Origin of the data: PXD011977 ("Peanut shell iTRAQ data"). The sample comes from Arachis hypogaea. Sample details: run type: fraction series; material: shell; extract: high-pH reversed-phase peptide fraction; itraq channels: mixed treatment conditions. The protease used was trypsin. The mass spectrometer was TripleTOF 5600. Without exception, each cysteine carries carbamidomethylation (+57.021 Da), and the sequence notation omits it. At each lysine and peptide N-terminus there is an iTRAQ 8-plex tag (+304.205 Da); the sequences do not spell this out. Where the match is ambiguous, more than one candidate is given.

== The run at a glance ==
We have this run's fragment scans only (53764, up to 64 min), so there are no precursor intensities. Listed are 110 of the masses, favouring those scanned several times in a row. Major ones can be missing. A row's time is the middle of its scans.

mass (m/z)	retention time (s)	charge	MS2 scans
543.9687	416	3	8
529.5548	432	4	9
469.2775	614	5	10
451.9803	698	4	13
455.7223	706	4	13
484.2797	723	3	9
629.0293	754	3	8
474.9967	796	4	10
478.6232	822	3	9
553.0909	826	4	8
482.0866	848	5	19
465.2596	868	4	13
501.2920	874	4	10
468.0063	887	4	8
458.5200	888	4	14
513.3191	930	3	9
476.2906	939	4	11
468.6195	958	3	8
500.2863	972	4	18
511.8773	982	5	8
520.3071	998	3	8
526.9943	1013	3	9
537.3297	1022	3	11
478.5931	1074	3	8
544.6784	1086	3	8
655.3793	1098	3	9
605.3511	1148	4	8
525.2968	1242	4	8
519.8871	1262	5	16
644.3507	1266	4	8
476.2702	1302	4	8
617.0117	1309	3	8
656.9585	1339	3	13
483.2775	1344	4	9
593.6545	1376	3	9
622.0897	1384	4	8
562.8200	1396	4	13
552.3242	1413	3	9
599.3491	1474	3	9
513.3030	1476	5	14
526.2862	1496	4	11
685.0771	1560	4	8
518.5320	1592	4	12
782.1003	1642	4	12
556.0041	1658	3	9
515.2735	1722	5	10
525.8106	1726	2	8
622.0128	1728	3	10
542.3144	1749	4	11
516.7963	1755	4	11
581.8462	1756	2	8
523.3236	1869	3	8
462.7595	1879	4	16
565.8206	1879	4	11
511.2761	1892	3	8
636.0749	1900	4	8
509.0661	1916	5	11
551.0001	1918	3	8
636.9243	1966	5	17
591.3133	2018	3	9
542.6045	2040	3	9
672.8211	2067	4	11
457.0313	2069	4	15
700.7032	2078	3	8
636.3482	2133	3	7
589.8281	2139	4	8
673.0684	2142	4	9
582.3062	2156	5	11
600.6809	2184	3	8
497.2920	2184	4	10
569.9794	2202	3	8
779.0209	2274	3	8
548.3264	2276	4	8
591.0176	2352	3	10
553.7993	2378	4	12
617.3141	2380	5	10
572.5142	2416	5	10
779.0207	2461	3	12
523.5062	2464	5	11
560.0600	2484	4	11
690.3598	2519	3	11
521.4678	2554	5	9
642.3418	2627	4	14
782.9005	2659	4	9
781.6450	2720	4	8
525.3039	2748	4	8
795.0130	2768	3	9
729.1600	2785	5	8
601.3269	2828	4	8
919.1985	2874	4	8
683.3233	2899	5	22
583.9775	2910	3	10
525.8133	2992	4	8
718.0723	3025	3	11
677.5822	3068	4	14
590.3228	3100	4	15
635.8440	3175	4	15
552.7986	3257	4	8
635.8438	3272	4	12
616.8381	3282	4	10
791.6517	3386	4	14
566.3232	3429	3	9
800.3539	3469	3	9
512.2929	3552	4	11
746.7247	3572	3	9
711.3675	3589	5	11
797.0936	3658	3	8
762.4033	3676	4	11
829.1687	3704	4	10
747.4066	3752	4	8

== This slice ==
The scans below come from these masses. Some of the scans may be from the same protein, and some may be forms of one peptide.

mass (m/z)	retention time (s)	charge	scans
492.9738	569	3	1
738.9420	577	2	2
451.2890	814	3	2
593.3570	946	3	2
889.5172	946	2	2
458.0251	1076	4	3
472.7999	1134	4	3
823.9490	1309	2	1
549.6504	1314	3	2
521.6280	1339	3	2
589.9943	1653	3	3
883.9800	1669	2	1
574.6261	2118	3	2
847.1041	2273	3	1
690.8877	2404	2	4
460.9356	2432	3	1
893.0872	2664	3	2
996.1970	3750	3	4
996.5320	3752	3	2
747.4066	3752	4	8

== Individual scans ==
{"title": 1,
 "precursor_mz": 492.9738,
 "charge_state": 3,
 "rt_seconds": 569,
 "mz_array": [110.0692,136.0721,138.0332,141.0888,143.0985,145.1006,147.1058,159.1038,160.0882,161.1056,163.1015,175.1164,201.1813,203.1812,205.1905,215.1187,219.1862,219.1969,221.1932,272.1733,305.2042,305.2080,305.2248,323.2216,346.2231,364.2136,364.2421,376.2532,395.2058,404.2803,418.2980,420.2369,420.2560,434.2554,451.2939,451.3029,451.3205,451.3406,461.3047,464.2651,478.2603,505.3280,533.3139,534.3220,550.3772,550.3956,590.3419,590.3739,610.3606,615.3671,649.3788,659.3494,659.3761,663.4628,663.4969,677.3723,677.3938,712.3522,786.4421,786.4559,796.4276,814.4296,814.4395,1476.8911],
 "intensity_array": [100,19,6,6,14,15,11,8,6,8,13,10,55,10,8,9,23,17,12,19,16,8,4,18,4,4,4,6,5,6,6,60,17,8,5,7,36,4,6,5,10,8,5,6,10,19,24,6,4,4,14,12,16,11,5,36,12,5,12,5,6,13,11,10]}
Matched peaks: {"451.3205": "y1 +K", "550.3956": "y2 +V", "663.4628": "y3 +L", "420.2369": "b1 +D", "533.3139": "b2 +I", "590.3419": "b3 +G", "677.3723": "b4 +S", "814.4395": "b5 +H", "464.2651": "b6^2 +L", "659.3761": "b4-18", "796.4276": "b5-18", "505.3280": "a2", "649.3788": "a4", "786.4421": "a5", "1476.8911": "p", "110.0692": "imm(H)"}
Possible peptides:
1) DIGSHLVK | 0.99

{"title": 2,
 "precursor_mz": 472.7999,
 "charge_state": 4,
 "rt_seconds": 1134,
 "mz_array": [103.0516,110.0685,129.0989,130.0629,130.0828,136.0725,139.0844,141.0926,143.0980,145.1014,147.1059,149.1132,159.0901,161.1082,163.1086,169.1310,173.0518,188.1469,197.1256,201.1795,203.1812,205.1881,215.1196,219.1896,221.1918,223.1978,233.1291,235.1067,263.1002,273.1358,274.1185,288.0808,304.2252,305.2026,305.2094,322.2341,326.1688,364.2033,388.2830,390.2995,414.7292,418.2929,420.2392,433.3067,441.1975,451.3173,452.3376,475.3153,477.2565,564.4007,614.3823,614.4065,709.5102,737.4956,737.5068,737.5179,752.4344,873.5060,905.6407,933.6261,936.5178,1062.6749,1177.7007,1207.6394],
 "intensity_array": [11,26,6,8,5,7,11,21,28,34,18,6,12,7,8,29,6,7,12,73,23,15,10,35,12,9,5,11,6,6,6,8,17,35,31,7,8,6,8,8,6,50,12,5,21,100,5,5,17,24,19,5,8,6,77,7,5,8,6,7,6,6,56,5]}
Matched peaks: {"451.3173": "y1 +K", "564.4007": "y2 +L", "737.5179": "b1 +K", "933.6261": "b3 +PV", "1062.6749": "b4 +E", "1177.7007": "b5 +D", "433.3067": "y1-18", "709.5102": "a1", "905.6407": "a3", "326.1688": "PVE internal", "441.1975": "PVED internal", "305.2094": "whole tag"}
Possible peptides:
1) KPVEDFLK | 0.99

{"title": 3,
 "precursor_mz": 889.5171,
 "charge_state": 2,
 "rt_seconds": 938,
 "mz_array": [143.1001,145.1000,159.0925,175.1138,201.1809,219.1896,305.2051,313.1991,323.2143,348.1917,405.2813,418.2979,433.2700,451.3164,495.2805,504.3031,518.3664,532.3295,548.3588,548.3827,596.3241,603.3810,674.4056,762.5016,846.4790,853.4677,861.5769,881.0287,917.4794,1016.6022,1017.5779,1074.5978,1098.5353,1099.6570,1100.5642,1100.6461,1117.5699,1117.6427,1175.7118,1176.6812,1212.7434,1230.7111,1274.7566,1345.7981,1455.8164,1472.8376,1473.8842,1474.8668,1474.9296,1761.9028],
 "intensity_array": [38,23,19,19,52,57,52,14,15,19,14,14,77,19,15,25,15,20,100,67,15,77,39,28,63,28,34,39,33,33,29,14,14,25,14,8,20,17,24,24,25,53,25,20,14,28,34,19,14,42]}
Matched peaks: {"451.3164": "y1 +K", "762.5016": "y4 +TLP", "861.5769": "y5 +V", "1175.7118": "y9", "1274.7566": "y10 +V", "1345.7981": "y11 +A", "433.2700": "b1 +Q", "504.3031": "b2 +A", "603.3810": "b3 +V", "674.4056": "b4 +A", "846.4790": "b6 +GD", "1230.7111": "b10", "405.2813": "a1", "881.0287": "p-17^2"}
Possible peptides:
1) QAVAGDAVTLPK | 0.99

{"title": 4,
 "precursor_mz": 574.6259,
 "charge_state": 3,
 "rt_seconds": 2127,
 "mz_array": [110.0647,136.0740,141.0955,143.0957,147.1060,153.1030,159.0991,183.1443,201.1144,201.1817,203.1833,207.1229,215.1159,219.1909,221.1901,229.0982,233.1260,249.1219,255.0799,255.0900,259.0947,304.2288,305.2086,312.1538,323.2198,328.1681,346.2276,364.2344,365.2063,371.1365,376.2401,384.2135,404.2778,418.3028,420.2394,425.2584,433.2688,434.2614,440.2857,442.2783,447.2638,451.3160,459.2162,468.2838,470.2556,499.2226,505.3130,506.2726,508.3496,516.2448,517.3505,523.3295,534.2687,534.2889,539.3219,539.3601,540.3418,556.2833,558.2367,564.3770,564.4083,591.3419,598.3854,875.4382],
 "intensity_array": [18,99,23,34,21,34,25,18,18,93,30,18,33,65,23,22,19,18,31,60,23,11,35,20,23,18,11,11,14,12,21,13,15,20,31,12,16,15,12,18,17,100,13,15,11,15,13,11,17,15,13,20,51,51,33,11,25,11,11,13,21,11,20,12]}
Matched peaks: none
Possible peptides: unidentified

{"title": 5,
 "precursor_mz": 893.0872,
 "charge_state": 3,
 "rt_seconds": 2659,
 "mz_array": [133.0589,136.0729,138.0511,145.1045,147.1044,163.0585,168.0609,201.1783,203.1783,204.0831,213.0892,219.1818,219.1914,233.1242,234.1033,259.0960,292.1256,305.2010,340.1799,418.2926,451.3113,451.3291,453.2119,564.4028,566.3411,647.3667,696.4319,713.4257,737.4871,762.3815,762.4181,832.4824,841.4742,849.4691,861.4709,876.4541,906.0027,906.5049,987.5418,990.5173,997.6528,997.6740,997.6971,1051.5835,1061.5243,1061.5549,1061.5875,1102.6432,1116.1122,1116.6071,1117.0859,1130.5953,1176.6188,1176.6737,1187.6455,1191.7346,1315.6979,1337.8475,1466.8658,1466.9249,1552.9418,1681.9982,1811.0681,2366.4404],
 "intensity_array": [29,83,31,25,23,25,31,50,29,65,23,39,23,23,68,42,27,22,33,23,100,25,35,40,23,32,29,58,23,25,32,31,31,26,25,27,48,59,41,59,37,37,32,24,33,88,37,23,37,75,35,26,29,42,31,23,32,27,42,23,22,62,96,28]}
Matched peaks: {"451.3113": "y1 +K", "566.3411": "y2 +D", "713.4257": "y3 +F", "418.2926": "b1 +I", "647.3667": "b3 +ND", "762.3815": "b4 +D", "861.4709": "b5 +V", "990.5173": "b6 +E", "1061.5549": "b7 +A", "136.0729": "imm(Y)"}
Possible peptides:
1) INDDVEAPYGYMEYFDK | 0.65
2) LNDDVEAPYGYMEYFDK | 0.30

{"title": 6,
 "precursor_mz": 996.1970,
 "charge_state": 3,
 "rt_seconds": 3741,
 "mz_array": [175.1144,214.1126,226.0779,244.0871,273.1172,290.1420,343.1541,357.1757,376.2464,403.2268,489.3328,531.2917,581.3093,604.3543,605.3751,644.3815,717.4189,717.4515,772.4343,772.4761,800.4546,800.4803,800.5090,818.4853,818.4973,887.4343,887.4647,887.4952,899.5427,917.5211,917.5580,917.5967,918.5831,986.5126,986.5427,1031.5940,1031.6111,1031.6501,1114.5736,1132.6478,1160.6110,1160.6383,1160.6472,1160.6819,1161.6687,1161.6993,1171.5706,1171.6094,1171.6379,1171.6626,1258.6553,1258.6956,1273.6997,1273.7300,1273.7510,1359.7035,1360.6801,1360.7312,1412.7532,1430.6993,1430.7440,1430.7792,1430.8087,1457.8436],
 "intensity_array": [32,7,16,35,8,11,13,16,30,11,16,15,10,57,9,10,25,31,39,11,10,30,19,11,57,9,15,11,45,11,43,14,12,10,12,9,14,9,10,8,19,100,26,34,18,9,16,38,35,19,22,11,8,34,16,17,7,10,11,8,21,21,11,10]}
Matched peaks: {"290.1420": "y2 +DR", "403.2268": "y3 +L", "531.2917": "y4 +Q", "644.3815": "y5 +I", "772.4343": "y6 +Q", "887.4647": "y7 +D", "986.5126": "y8 +V", "1114.5736": "y9 +Q", "1171.6094": "y10 +G", "1258.6553": "y11 +S", "1359.7035": "y12 +T", "1430.7440": "y13 +A", "376.2464": "b1 +A", "489.3328": "b2 +I", "604.3543": "b3 +D", "717.4515": "b4 +I", "818.4973": "b5 +T", "917.5580": "b6 +V", "1031.6111": "b7 +N", "1160.6472": "b8 +E", "1273.7300": "b9 +L", "1457.8436": "b11 +LA", "273.1172": "y2-17", "800.4803": "b5-18", "899.5427": "b6-18", "1132.6478": "a8", "357.1757": "NEL internal"}
Possible peptides:
1) AIDITVNELLAVATSGQVDQIQLDR | 0.99

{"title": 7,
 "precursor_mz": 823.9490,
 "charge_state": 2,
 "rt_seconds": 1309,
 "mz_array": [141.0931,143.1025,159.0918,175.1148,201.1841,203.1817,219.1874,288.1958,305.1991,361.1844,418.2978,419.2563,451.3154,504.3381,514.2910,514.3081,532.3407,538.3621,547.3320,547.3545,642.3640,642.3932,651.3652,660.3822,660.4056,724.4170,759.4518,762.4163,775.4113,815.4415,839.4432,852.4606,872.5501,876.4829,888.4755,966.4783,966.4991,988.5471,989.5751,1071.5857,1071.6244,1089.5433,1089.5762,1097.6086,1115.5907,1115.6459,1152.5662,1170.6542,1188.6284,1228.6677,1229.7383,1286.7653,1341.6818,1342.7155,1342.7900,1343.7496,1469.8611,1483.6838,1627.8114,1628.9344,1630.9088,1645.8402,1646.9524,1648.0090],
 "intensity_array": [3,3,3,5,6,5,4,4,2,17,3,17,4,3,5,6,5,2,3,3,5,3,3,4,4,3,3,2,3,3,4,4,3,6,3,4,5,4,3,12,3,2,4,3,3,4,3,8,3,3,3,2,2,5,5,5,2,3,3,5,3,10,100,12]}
Matched peaks: {"361.1844": "y3 +GER", "888.4755": "y8", "1115.5907": "y10 +QV", "1228.6677": "y11 +I", "419.2563": "b1 +N", "532.3407": "b2 +I", "660.4056": "b3 +Q", "759.4518": "b4 +V", "872.5501": "b5 +I", "1286.7653": "b9", "1097.6086": "y10-18", "642.3932": "b3-18", "504.3381": "a2"}
Possible peptides:
1) NIQVIVVTDGER | 0.99

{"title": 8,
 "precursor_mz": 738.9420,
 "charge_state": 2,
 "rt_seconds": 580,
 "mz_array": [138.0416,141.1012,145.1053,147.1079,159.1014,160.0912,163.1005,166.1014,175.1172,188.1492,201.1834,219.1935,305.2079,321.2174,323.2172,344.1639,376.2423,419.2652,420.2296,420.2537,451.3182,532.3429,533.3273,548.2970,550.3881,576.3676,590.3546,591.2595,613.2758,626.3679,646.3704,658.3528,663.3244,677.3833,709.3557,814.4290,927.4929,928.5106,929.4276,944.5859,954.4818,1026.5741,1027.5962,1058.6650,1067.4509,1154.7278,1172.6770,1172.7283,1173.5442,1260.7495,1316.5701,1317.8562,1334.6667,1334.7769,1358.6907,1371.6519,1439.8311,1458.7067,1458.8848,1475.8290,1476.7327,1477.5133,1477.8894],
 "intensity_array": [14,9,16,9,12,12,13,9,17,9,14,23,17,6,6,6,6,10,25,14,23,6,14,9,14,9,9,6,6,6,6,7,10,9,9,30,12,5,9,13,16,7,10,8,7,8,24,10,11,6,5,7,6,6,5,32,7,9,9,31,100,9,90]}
Same neutral mass as scan 1, in a different charge state and at about the same time. Recurring here: scan 1's b2, b3, b4, b5, y1 and y2.
Matched peaks: {"451.3182": "y1 +K", "550.3881": "y2 +V", "944.5859": "y6", "533.3273": "b2 +DI", "590.3546": "b3 +G", "677.3833": "b4 +S", "814.4290": "b5 +H", "1026.5741": "b7 +LV"}
Possible peptides:
1) DIGSHLVK | 0.90

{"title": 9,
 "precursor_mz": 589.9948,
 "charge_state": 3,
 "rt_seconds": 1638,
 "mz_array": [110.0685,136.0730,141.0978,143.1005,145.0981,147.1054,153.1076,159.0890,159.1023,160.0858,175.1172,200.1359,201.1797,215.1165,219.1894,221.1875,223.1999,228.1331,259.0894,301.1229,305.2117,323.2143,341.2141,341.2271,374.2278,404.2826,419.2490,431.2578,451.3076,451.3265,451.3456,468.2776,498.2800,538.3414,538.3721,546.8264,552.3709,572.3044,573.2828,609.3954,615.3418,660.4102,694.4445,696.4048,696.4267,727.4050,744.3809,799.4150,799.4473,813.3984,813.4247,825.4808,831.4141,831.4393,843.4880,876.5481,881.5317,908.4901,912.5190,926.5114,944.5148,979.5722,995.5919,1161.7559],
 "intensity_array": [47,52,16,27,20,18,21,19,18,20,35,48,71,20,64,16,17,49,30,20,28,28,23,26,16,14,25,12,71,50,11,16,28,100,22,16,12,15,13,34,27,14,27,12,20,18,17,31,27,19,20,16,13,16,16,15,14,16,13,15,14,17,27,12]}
Matched peaks: {"451.3265": "y1 +K", "552.3709": "y2 +T", "468.2776": "b1 +Y", "615.3418": "b2 +F", "744.3809": "b3 +E", "831.4141": "b4 +S", "944.5148": "b5 +I", "813.3984": "b4-18", "136.0730": "imm(Y)", "305.2117": "whole tag"}
Possible peptides:
1) YFESIDGVTK with an M+1 precursor | 0.85
2) another sequence or form | 0.15

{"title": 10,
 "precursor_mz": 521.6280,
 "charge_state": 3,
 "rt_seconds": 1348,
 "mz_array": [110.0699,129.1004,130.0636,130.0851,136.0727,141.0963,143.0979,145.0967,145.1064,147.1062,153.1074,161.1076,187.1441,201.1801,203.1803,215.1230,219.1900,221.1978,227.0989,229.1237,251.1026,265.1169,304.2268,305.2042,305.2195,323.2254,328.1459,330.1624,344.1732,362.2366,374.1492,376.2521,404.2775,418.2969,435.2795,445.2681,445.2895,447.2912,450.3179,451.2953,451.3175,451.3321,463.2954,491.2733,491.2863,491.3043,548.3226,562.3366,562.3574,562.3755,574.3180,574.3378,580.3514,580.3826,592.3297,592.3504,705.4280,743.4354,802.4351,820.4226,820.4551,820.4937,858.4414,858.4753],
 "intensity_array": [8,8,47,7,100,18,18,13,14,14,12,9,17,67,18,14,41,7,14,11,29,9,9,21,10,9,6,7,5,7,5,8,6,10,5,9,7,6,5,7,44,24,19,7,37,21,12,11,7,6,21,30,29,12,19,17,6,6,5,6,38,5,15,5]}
Matched peaks: {"451.3175": "y1 +K", "580.3514": "y2 +E", "743.4354": "y3 +Y", "858.4414": "y4 +D", "491.2863": "b1 +W", "592.3297": "b2 +T", "705.4280": "b3 +I", "820.4551": "b4 +D", "562.3574": "y2-18", "574.3378": "b2-18", "802.4351": "b4-18", "463.2954": "a1", "330.1624": "TID internal", "136.0727": "imm(Y)"}
Possible peptides:
1) WTIDYEK | 0.98

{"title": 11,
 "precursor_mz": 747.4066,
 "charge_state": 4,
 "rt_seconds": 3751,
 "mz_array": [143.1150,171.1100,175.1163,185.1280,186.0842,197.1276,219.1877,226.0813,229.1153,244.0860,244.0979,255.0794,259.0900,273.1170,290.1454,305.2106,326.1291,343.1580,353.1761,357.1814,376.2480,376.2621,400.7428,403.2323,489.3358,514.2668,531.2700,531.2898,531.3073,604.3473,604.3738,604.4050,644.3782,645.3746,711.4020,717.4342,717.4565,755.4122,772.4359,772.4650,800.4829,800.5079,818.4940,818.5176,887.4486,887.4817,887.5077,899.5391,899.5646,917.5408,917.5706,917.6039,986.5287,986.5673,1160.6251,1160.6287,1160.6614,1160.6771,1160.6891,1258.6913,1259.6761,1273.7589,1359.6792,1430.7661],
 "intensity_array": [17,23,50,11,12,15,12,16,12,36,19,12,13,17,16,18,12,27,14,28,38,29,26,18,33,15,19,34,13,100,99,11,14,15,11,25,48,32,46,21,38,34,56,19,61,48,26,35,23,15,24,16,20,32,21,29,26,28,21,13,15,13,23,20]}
Same neutral mass as scan 6, in a different charge state and at about the same time. Shared peaks include scan 6's y2, y3, y4, y5, y6, y7, y8 and y12.
Matched peaks: {"175.1163": "y1 +R", "290.1454": "y2 +D", "403.2323": "y3 +L", "531.2898": "y4 +Q", "644.3782": "y5 +I", "772.4359": "y6 +Q", "887.4486": "y7 +D", "986.5287": "y8 +V", "1359.6792": "y12", "376.2480": "b1 +A", "489.3358": "b2 +I", "717.4342": "b4 +DI", "818.4940": "b5 +T", "917.5706": "b6 +V", "1160.6614": "b8 +NE", "273.1170": "y2-17", "514.2668": "y4-17", "755.4122": "y6-17", "800.4829": "b5-18", "899.5391": "b6-18", "305.2106": "whole tag"}
Possible peptides:
1) AIDITVNELLAVATSGQVDQIQLDR | 0.99

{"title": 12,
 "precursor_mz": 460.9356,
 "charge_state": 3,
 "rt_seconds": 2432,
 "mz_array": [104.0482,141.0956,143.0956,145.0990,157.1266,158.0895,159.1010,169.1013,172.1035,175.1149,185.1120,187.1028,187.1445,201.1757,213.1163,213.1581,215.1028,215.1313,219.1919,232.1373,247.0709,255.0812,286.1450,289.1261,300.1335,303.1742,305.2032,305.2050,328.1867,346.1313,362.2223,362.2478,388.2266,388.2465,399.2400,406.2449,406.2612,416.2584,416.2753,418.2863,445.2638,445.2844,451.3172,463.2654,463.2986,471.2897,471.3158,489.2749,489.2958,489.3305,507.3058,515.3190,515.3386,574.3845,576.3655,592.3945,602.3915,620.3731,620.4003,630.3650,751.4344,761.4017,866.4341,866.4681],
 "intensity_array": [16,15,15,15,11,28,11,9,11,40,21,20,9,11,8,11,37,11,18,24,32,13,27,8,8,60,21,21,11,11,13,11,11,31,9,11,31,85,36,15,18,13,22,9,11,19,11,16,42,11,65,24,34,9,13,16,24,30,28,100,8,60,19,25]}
Matched peaks: {"232.1373": "y2 +GR", "303.1742": "y3 +A", "416.2584": "y4 +L", "515.3386": "y5 +V", "630.3650": "y6 +D", "761.4017": "y7 +M", "406.2612": "b1 +T", "507.3058": "b2 +T", "620.4003": "b3 +L", "751.4344": "b4 +M", "866.4681": "b5 +D", "158.0895": "y1-17", "399.2400": "y4-17", "489.2958": "b2-18", "602.3915": "b3-18", "592.3945": "a3", "213.1581": "VL internal", "215.1028": "DV internal", "328.1867": "DVL internal"}
Possible peptides:
1) TTLMDVLAGR | 0.99

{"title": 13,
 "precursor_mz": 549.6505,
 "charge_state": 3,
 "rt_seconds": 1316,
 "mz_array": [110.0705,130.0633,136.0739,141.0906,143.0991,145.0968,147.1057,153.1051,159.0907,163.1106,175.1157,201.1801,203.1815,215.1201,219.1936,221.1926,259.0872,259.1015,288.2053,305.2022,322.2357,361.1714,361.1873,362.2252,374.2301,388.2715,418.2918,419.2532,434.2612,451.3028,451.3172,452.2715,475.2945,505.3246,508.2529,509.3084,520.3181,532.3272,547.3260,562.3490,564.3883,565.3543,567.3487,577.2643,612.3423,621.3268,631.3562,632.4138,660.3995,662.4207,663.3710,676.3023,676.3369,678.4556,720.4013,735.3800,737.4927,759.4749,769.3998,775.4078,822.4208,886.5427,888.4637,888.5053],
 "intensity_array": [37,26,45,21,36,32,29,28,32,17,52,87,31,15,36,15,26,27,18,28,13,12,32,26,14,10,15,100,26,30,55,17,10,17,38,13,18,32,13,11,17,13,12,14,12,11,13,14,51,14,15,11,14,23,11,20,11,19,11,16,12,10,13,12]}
Same neutral mass as scan 7, at another charge and at about the same time. The peaks in common include that scan's b1, b3, y3 and y8.
Matched peaks: {"175.1157": "y1 +R", "361.1873": "y3 +GE", "577.2643": "y5 +TD", "676.3369": "y6 +V", "775.4078": "y7 +V", "888.4637": "y8 +I", "419.2532": "b1 +N", "660.3995": "b3 +IQ", "759.4749": "b4 +V", "632.4138": "a3"}
Possible peptides:
1) NIQVIVVTDGER | 0.99

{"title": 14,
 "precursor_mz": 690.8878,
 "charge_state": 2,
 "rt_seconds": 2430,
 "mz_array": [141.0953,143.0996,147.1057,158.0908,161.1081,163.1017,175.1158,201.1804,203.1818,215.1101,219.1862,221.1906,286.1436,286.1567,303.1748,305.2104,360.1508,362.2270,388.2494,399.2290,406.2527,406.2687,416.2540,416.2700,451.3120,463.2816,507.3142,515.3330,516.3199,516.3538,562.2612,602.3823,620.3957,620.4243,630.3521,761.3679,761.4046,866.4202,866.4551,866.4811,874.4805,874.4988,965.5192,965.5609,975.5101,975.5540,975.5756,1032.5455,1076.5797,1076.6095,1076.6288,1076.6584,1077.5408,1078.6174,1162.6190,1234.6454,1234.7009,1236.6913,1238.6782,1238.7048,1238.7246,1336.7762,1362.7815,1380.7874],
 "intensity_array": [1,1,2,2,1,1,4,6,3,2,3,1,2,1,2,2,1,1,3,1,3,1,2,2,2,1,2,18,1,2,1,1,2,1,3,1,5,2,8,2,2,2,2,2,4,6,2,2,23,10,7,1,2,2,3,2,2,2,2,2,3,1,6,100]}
Same neutral mass as scan 12, in a different charge state and at about the same time. Shared peaks include that scan's b2, b3, b5, y3, y4, y5, y6 and y7.
Matched peaks: {"175.1158": "y1 +R", "303.1748": "y3 +AG", "416.2540": "y4 +L", "515.3330": "y5 +V", "630.3521": "y6 +D", "761.4046": "y7 +M", "874.4805": "y8 +L", "975.5101": "y9 +T", "406.2527": "b1 +T", "507.3142": "b2 +T", "620.3957": "b3 +L", "866.4551": "b5 +MD", "965.5192": "b6 +V", "1078.6174": "b7 +L", "158.0908": "y1-17", "215.1101": "y2-17", "286.1436": "y3-17", "399.2290": "y4-17", "602.3823": "b3-18", "305.2104": "whole tag"}
Possible peptides:
1) TTLMDVLAGR | 0.99

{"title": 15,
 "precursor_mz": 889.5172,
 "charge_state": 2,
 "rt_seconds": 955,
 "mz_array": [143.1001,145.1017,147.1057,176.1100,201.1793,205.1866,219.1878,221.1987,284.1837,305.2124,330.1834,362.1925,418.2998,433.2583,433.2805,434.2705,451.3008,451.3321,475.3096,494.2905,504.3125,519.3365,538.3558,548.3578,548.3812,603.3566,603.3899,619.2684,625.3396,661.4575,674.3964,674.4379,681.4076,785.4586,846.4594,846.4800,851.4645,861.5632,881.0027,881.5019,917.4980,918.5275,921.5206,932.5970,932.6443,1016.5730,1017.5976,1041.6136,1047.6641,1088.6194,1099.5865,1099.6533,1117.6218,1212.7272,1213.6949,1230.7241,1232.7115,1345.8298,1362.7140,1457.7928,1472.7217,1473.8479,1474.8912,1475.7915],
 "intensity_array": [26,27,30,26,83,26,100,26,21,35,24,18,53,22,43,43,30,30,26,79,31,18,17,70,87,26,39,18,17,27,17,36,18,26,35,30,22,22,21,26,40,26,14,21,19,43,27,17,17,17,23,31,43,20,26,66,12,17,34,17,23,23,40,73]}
Same precursor as scan 3 and at about the same time. Recurring here: that scan's b2, b6, b10 and y5.
Matched peaks: {"548.3812": "y2 +PK", "661.4575": "y3 +L", "861.5632": "y5 +VT", "932.5970": "y6 +A", "504.3125": "b2 +QA", "846.4594": "b6", "917.4980": "b7 +A", "1016.5730": "b8 +V", "1117.6218": "b9 +T", "1230.7241": "b10 +L", "1099.5865": "b9-18", "1213.6949": "b10-17", "305.2124": "whole tag"}
Possible peptides:
1) QAVAGDAVTLPK | 0.99

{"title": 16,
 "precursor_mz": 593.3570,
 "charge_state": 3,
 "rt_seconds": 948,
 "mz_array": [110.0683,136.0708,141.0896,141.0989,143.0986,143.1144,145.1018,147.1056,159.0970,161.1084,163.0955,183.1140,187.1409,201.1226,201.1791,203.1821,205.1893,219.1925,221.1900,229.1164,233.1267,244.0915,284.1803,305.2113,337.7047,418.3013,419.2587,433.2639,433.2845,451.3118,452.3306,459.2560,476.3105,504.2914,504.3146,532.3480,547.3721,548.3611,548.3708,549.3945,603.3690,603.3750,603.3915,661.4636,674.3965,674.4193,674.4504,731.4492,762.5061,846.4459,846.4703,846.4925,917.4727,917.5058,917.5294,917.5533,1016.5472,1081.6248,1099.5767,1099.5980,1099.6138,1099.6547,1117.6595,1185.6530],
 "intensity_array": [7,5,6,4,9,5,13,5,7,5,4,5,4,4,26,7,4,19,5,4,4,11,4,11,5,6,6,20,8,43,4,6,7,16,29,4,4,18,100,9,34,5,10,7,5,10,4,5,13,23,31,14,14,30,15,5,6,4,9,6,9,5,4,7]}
Same neutral mass as scan 15, in a different charge state and at about the same time. The peaks in common include scan 15's b2, b6, b7, y2 and y3.
Matched peaks: {"451.3118": "y1 +K", "548.3708": "y2 +P", "661.4636": "y3 +L", "762.5061": "y4 +T", "433.2639": "b1 +Q", "504.3146": "b2 +A", "603.3750": "b3 +V", "674.4193": "b4 +A", "731.4492": "b5 +G", "846.4703": "b6 +D", "917.5058": "b7 +A", "1099.5980": "b9-18", "476.3105": "a2", "183.1140": "VT-18 internal", "201.1226": "VT internal"}
Possible peptides:
1) QAVAGDAVTLPK | 0.99

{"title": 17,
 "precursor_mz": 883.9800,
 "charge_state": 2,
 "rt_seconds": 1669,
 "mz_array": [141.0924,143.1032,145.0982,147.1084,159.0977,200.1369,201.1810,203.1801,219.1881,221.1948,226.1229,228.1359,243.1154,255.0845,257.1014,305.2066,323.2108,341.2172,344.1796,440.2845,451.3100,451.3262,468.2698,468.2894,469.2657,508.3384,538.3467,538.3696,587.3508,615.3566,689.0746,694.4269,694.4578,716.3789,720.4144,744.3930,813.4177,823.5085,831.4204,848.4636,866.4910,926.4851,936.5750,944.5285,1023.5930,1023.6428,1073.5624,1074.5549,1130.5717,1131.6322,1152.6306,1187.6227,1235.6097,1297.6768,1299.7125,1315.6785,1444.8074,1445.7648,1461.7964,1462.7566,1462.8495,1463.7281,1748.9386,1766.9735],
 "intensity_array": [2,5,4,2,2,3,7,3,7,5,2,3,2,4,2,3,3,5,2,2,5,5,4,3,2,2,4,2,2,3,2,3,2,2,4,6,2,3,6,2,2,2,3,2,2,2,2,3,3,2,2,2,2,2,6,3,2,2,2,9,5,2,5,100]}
Matched peaks: {"451.3262": "y1 +K", "936.5750": "y6", "1023.5930": "y7 +S", "1152.6306": "y8 +E", "1299.7125": "y9 +F", "468.2698": "b1 +Y", "615.3566": "b2 +F", "744.3930": "b3 +E", "831.4204": "b4 +S", "813.4177": "b4-18", "926.4851": "b5-18", "440.2845": "a1", "587.3508": "a2", "716.3789": "a3", "1766.9735": "p"}
Possible peptides:
1) YFESIDGVTK | 0.99

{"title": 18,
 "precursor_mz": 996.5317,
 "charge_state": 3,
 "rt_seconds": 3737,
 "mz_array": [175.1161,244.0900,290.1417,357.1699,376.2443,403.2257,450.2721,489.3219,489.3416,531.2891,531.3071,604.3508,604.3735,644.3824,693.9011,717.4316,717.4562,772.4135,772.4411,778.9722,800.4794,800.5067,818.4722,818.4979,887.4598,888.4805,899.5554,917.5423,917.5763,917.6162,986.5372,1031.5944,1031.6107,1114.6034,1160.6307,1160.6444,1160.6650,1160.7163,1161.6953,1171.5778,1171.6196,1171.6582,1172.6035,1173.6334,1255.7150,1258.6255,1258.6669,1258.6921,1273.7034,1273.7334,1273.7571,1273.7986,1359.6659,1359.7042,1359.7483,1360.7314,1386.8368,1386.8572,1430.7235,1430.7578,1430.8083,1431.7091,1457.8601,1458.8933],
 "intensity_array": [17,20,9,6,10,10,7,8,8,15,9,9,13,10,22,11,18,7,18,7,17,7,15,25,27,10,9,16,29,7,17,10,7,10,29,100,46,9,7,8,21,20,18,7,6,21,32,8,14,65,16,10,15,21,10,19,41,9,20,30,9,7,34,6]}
Matched peaks: {"175.1161": "y1 +R", "290.1417": "y2 +D", "403.2257": "y3 +L", "531.2891": "y4 +Q", "644.3824": "y5 +I", "772.4411": "y6 +Q", "887.4598": "y7 +D", "986.5372": "y8 +V", "1114.6034": "y9 +Q", "1171.6196": "y10 +G", "1258.6255": "y11 +S", "1359.7042": "y12 +T", "1430.7235": "y13 +A", "376.2443": "b1 +A", "489.3416": "b2 +I", "604.3508": "b3 +D", "717.4562": "b4 +I", "818.4979": "b5 +T", "917.5763": "b6 +V", "1031.6107": "b7 +N", "1160.6444": "b8 +E", "1273.7334": "b9 +L", "1386.8368": "b10 +L", "1457.8601": "b11 +A", "800.4794": "b5-18", "899.5554": "b6-18", "1255.7150": "b9-18"}
Possible peptides:
1) AIDITVNELLAVATSGQVDQIQLDR with an M+1 precursor | 0.85
2) AIDITVNELLAVATSGQ(deam)VDQIQLDR | 0.05

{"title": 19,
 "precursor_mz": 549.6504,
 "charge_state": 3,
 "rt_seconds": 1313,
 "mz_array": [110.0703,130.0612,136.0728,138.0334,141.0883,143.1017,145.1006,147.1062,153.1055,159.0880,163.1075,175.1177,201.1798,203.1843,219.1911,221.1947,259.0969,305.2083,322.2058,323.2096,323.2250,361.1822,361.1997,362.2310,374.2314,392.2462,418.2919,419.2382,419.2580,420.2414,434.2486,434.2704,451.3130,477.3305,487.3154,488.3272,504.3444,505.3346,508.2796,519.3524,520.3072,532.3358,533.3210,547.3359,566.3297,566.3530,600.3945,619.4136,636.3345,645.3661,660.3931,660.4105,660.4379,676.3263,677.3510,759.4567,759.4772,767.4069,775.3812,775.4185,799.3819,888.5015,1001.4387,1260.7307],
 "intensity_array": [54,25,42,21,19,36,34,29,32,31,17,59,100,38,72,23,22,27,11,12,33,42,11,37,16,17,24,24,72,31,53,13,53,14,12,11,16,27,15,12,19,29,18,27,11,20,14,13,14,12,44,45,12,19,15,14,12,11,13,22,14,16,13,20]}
Same precursor as scan 13 and at about the same time. The peaks in common include scan 13's b1, b3, b4, y1, y3 and y6.
Matched peaks: {"175.1177": "y1 +R", "361.1822": "y3 +GE", "676.3263": "y6 +VTD", "775.3812": "y7 +V", "419.2580": "b1 +N", "532.3358": "b2 +I", "660.3931": "b3 +Q", "759.4567": "b4 +V", "504.3444": "a2", "305.2083": "whole tag"}
Possible peptides:
1) NIQVIVVTDGER | 0.99

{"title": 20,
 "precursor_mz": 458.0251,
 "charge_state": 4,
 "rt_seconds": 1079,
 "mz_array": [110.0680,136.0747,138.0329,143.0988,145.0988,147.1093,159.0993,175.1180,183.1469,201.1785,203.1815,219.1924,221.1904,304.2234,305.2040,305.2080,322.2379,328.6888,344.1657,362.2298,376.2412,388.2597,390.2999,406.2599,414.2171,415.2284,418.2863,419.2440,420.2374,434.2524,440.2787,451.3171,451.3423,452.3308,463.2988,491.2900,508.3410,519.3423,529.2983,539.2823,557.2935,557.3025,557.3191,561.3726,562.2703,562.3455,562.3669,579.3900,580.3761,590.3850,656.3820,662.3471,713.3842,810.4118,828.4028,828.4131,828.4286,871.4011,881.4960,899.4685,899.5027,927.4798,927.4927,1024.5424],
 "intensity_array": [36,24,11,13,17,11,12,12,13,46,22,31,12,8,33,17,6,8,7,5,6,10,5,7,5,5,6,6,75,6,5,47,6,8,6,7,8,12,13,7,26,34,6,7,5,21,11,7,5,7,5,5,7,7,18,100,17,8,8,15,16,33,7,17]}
Matched peaks: {"451.3171": "y1 +K", "420.2374": "b1 +D", "557.3025": "b2 +H", "328.6888": "b3^2 +V", "713.3842": "b4 +G", "828.4131": "b5 +D", "927.4798": "b6 +V", "1024.5424": "b7 +P", "562.3455": "y2-17", "539.2823": "b2-18", "810.4118": "b5-18", "529.2983": "a2"}
Possible peptides:
1) DHVGDVPLLQK | 0.99

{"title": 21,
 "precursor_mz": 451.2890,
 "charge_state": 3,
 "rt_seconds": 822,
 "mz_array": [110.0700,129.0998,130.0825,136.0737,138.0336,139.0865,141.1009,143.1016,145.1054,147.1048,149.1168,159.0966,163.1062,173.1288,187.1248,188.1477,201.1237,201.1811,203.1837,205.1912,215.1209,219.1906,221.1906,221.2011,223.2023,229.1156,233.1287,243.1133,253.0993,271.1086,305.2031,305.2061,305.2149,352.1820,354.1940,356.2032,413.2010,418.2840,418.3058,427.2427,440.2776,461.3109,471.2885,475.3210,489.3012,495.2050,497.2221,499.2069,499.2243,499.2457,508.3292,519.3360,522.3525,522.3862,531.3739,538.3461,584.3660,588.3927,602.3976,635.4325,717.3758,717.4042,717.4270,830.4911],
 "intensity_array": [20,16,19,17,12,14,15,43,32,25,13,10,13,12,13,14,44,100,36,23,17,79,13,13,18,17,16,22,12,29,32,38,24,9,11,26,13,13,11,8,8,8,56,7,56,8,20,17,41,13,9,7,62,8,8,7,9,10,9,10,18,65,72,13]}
Matched peaks: none
Possible peptides: unassigned

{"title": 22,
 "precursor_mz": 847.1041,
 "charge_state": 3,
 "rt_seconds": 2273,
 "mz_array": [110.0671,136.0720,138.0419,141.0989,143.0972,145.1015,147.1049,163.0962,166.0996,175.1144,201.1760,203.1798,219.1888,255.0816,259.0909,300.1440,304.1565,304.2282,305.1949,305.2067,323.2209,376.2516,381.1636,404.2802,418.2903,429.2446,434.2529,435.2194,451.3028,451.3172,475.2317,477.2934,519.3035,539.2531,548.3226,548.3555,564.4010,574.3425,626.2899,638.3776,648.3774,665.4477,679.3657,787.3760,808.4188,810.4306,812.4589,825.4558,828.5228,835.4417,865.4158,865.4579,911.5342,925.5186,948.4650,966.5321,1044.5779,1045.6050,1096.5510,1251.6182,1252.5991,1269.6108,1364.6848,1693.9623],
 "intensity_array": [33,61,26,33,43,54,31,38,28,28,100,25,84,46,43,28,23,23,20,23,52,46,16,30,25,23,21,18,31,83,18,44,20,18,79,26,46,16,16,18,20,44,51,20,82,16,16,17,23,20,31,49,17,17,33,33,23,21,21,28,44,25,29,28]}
Matched peaks: {"451.3172": "y1 +K", "564.4010": "y2 +L", "665.4477": "y3 +T", "828.5228": "y4 +Y", "1044.5779": "y6 +TD", "376.2516": "b1 +A", "477.2934": "b2 +T", "679.3657": "b4 +AM", "808.4188": "b5 +E", "1269.6108": "b10", "925.5186": "y5-18", "948.4650": "b7-18", "1364.6848": "b11-18"}
Possible peptides:
1) ATAMEGTESSLITDYTLK | 0.99

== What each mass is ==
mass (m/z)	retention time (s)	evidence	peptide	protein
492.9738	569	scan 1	DIGSHLVK	Bet v I/Major latex protein domain-containing protein (A0A444XZW0)
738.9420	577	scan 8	DIGSHLVK	Bet v I/Major latex protein domain-containing protein (A0A444XZW0)
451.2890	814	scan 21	unknown	-
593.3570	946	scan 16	QAVAGDAVTLPK	Mitochondrial uncoupling protein (A0A444ZNW3)
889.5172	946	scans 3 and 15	QAVAGDAVTLPK	Mitochondrial uncoupling protein (A0A444ZNW3)
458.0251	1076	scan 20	DHVGDVPLLQK	Mitochondrial uncoupling protein (A0A444ZNW3)
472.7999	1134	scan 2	KPVEDFLK	Complex III subunit II (A0A445A372)
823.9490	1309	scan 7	NIQVIVVTDGER	ABC transporter G family member (A0A444Y907)
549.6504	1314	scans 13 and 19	NIQVIVVTDGER	ABC transporter G family member (A0A444Y907)
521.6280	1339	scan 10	WTIDYEK	Bet v I/Major latex protein domain-containing protein (A0A444XZW0)
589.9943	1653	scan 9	YFESIDGVTK with an M+1 precursor	a variant or close relative of ABC transporter G family member (A0A444Y907)
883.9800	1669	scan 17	YFESIDGVTK	a variant or close relative of ABC transporter G family member (A0A444Y907)
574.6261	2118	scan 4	unknown	-
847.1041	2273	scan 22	ATAMEGTESSLITDYTLK	a variant or close relative of ABC transporter G family member (A0A444Y907)
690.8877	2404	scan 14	TTLMDVLAGR	ABC transporter G family member (A0A444Y907)
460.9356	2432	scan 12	TTLMDVLAGR	ABC transporter G family member (A0A444Y907)
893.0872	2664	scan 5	INDDVEAPYGYMEYFDK (I or L uncertain)	Bet v I/Major latex protein domain-containing protein (A0A444XZW0)
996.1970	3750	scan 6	AIDITVNELLAVATSGQVDQIQLDR	Complex III subunit II (A0A445A372)
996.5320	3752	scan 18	AIDITVNELLAVATSGQVDQIQLDR with an M+1 precursor (modification uncertain)	Complex III subunit II (A0A445A372)
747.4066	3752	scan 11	AIDITVNELLAVATSGQVDQIQLDR	Complex III subunit II (A0A445A372)

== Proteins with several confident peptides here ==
- Scans 1, 5, 8 and 10: 3 peptides of Bet v I/Major latex protein domain-containing protein (Ahy_B08g090264, A0A444XZW0). These scans cover residues 118-141 and 145-152 of its 153 residues.
- Scans 2, 6, 11 and 18: 2 peptides of Complex III subunit II (Ahy_B03g066122, A0A445A372). These scans cover residues 398-422 and 456-463 of its 509 residues.
- Scans 3, 15, 16 and 20: 2 peptides of Mitochondrial uncoupling protein (Ahy_B04g072812, A0A444ZNW3). These scans cover residues 46-57 and 110-120 of its 305 residues.
- Scans 7, 9, 12, 13, 14, 17, 19 and 22: 4 peptides of ABC transporter G family member (Ahy_B08g094432, A0A444Y907) or of its close relatives.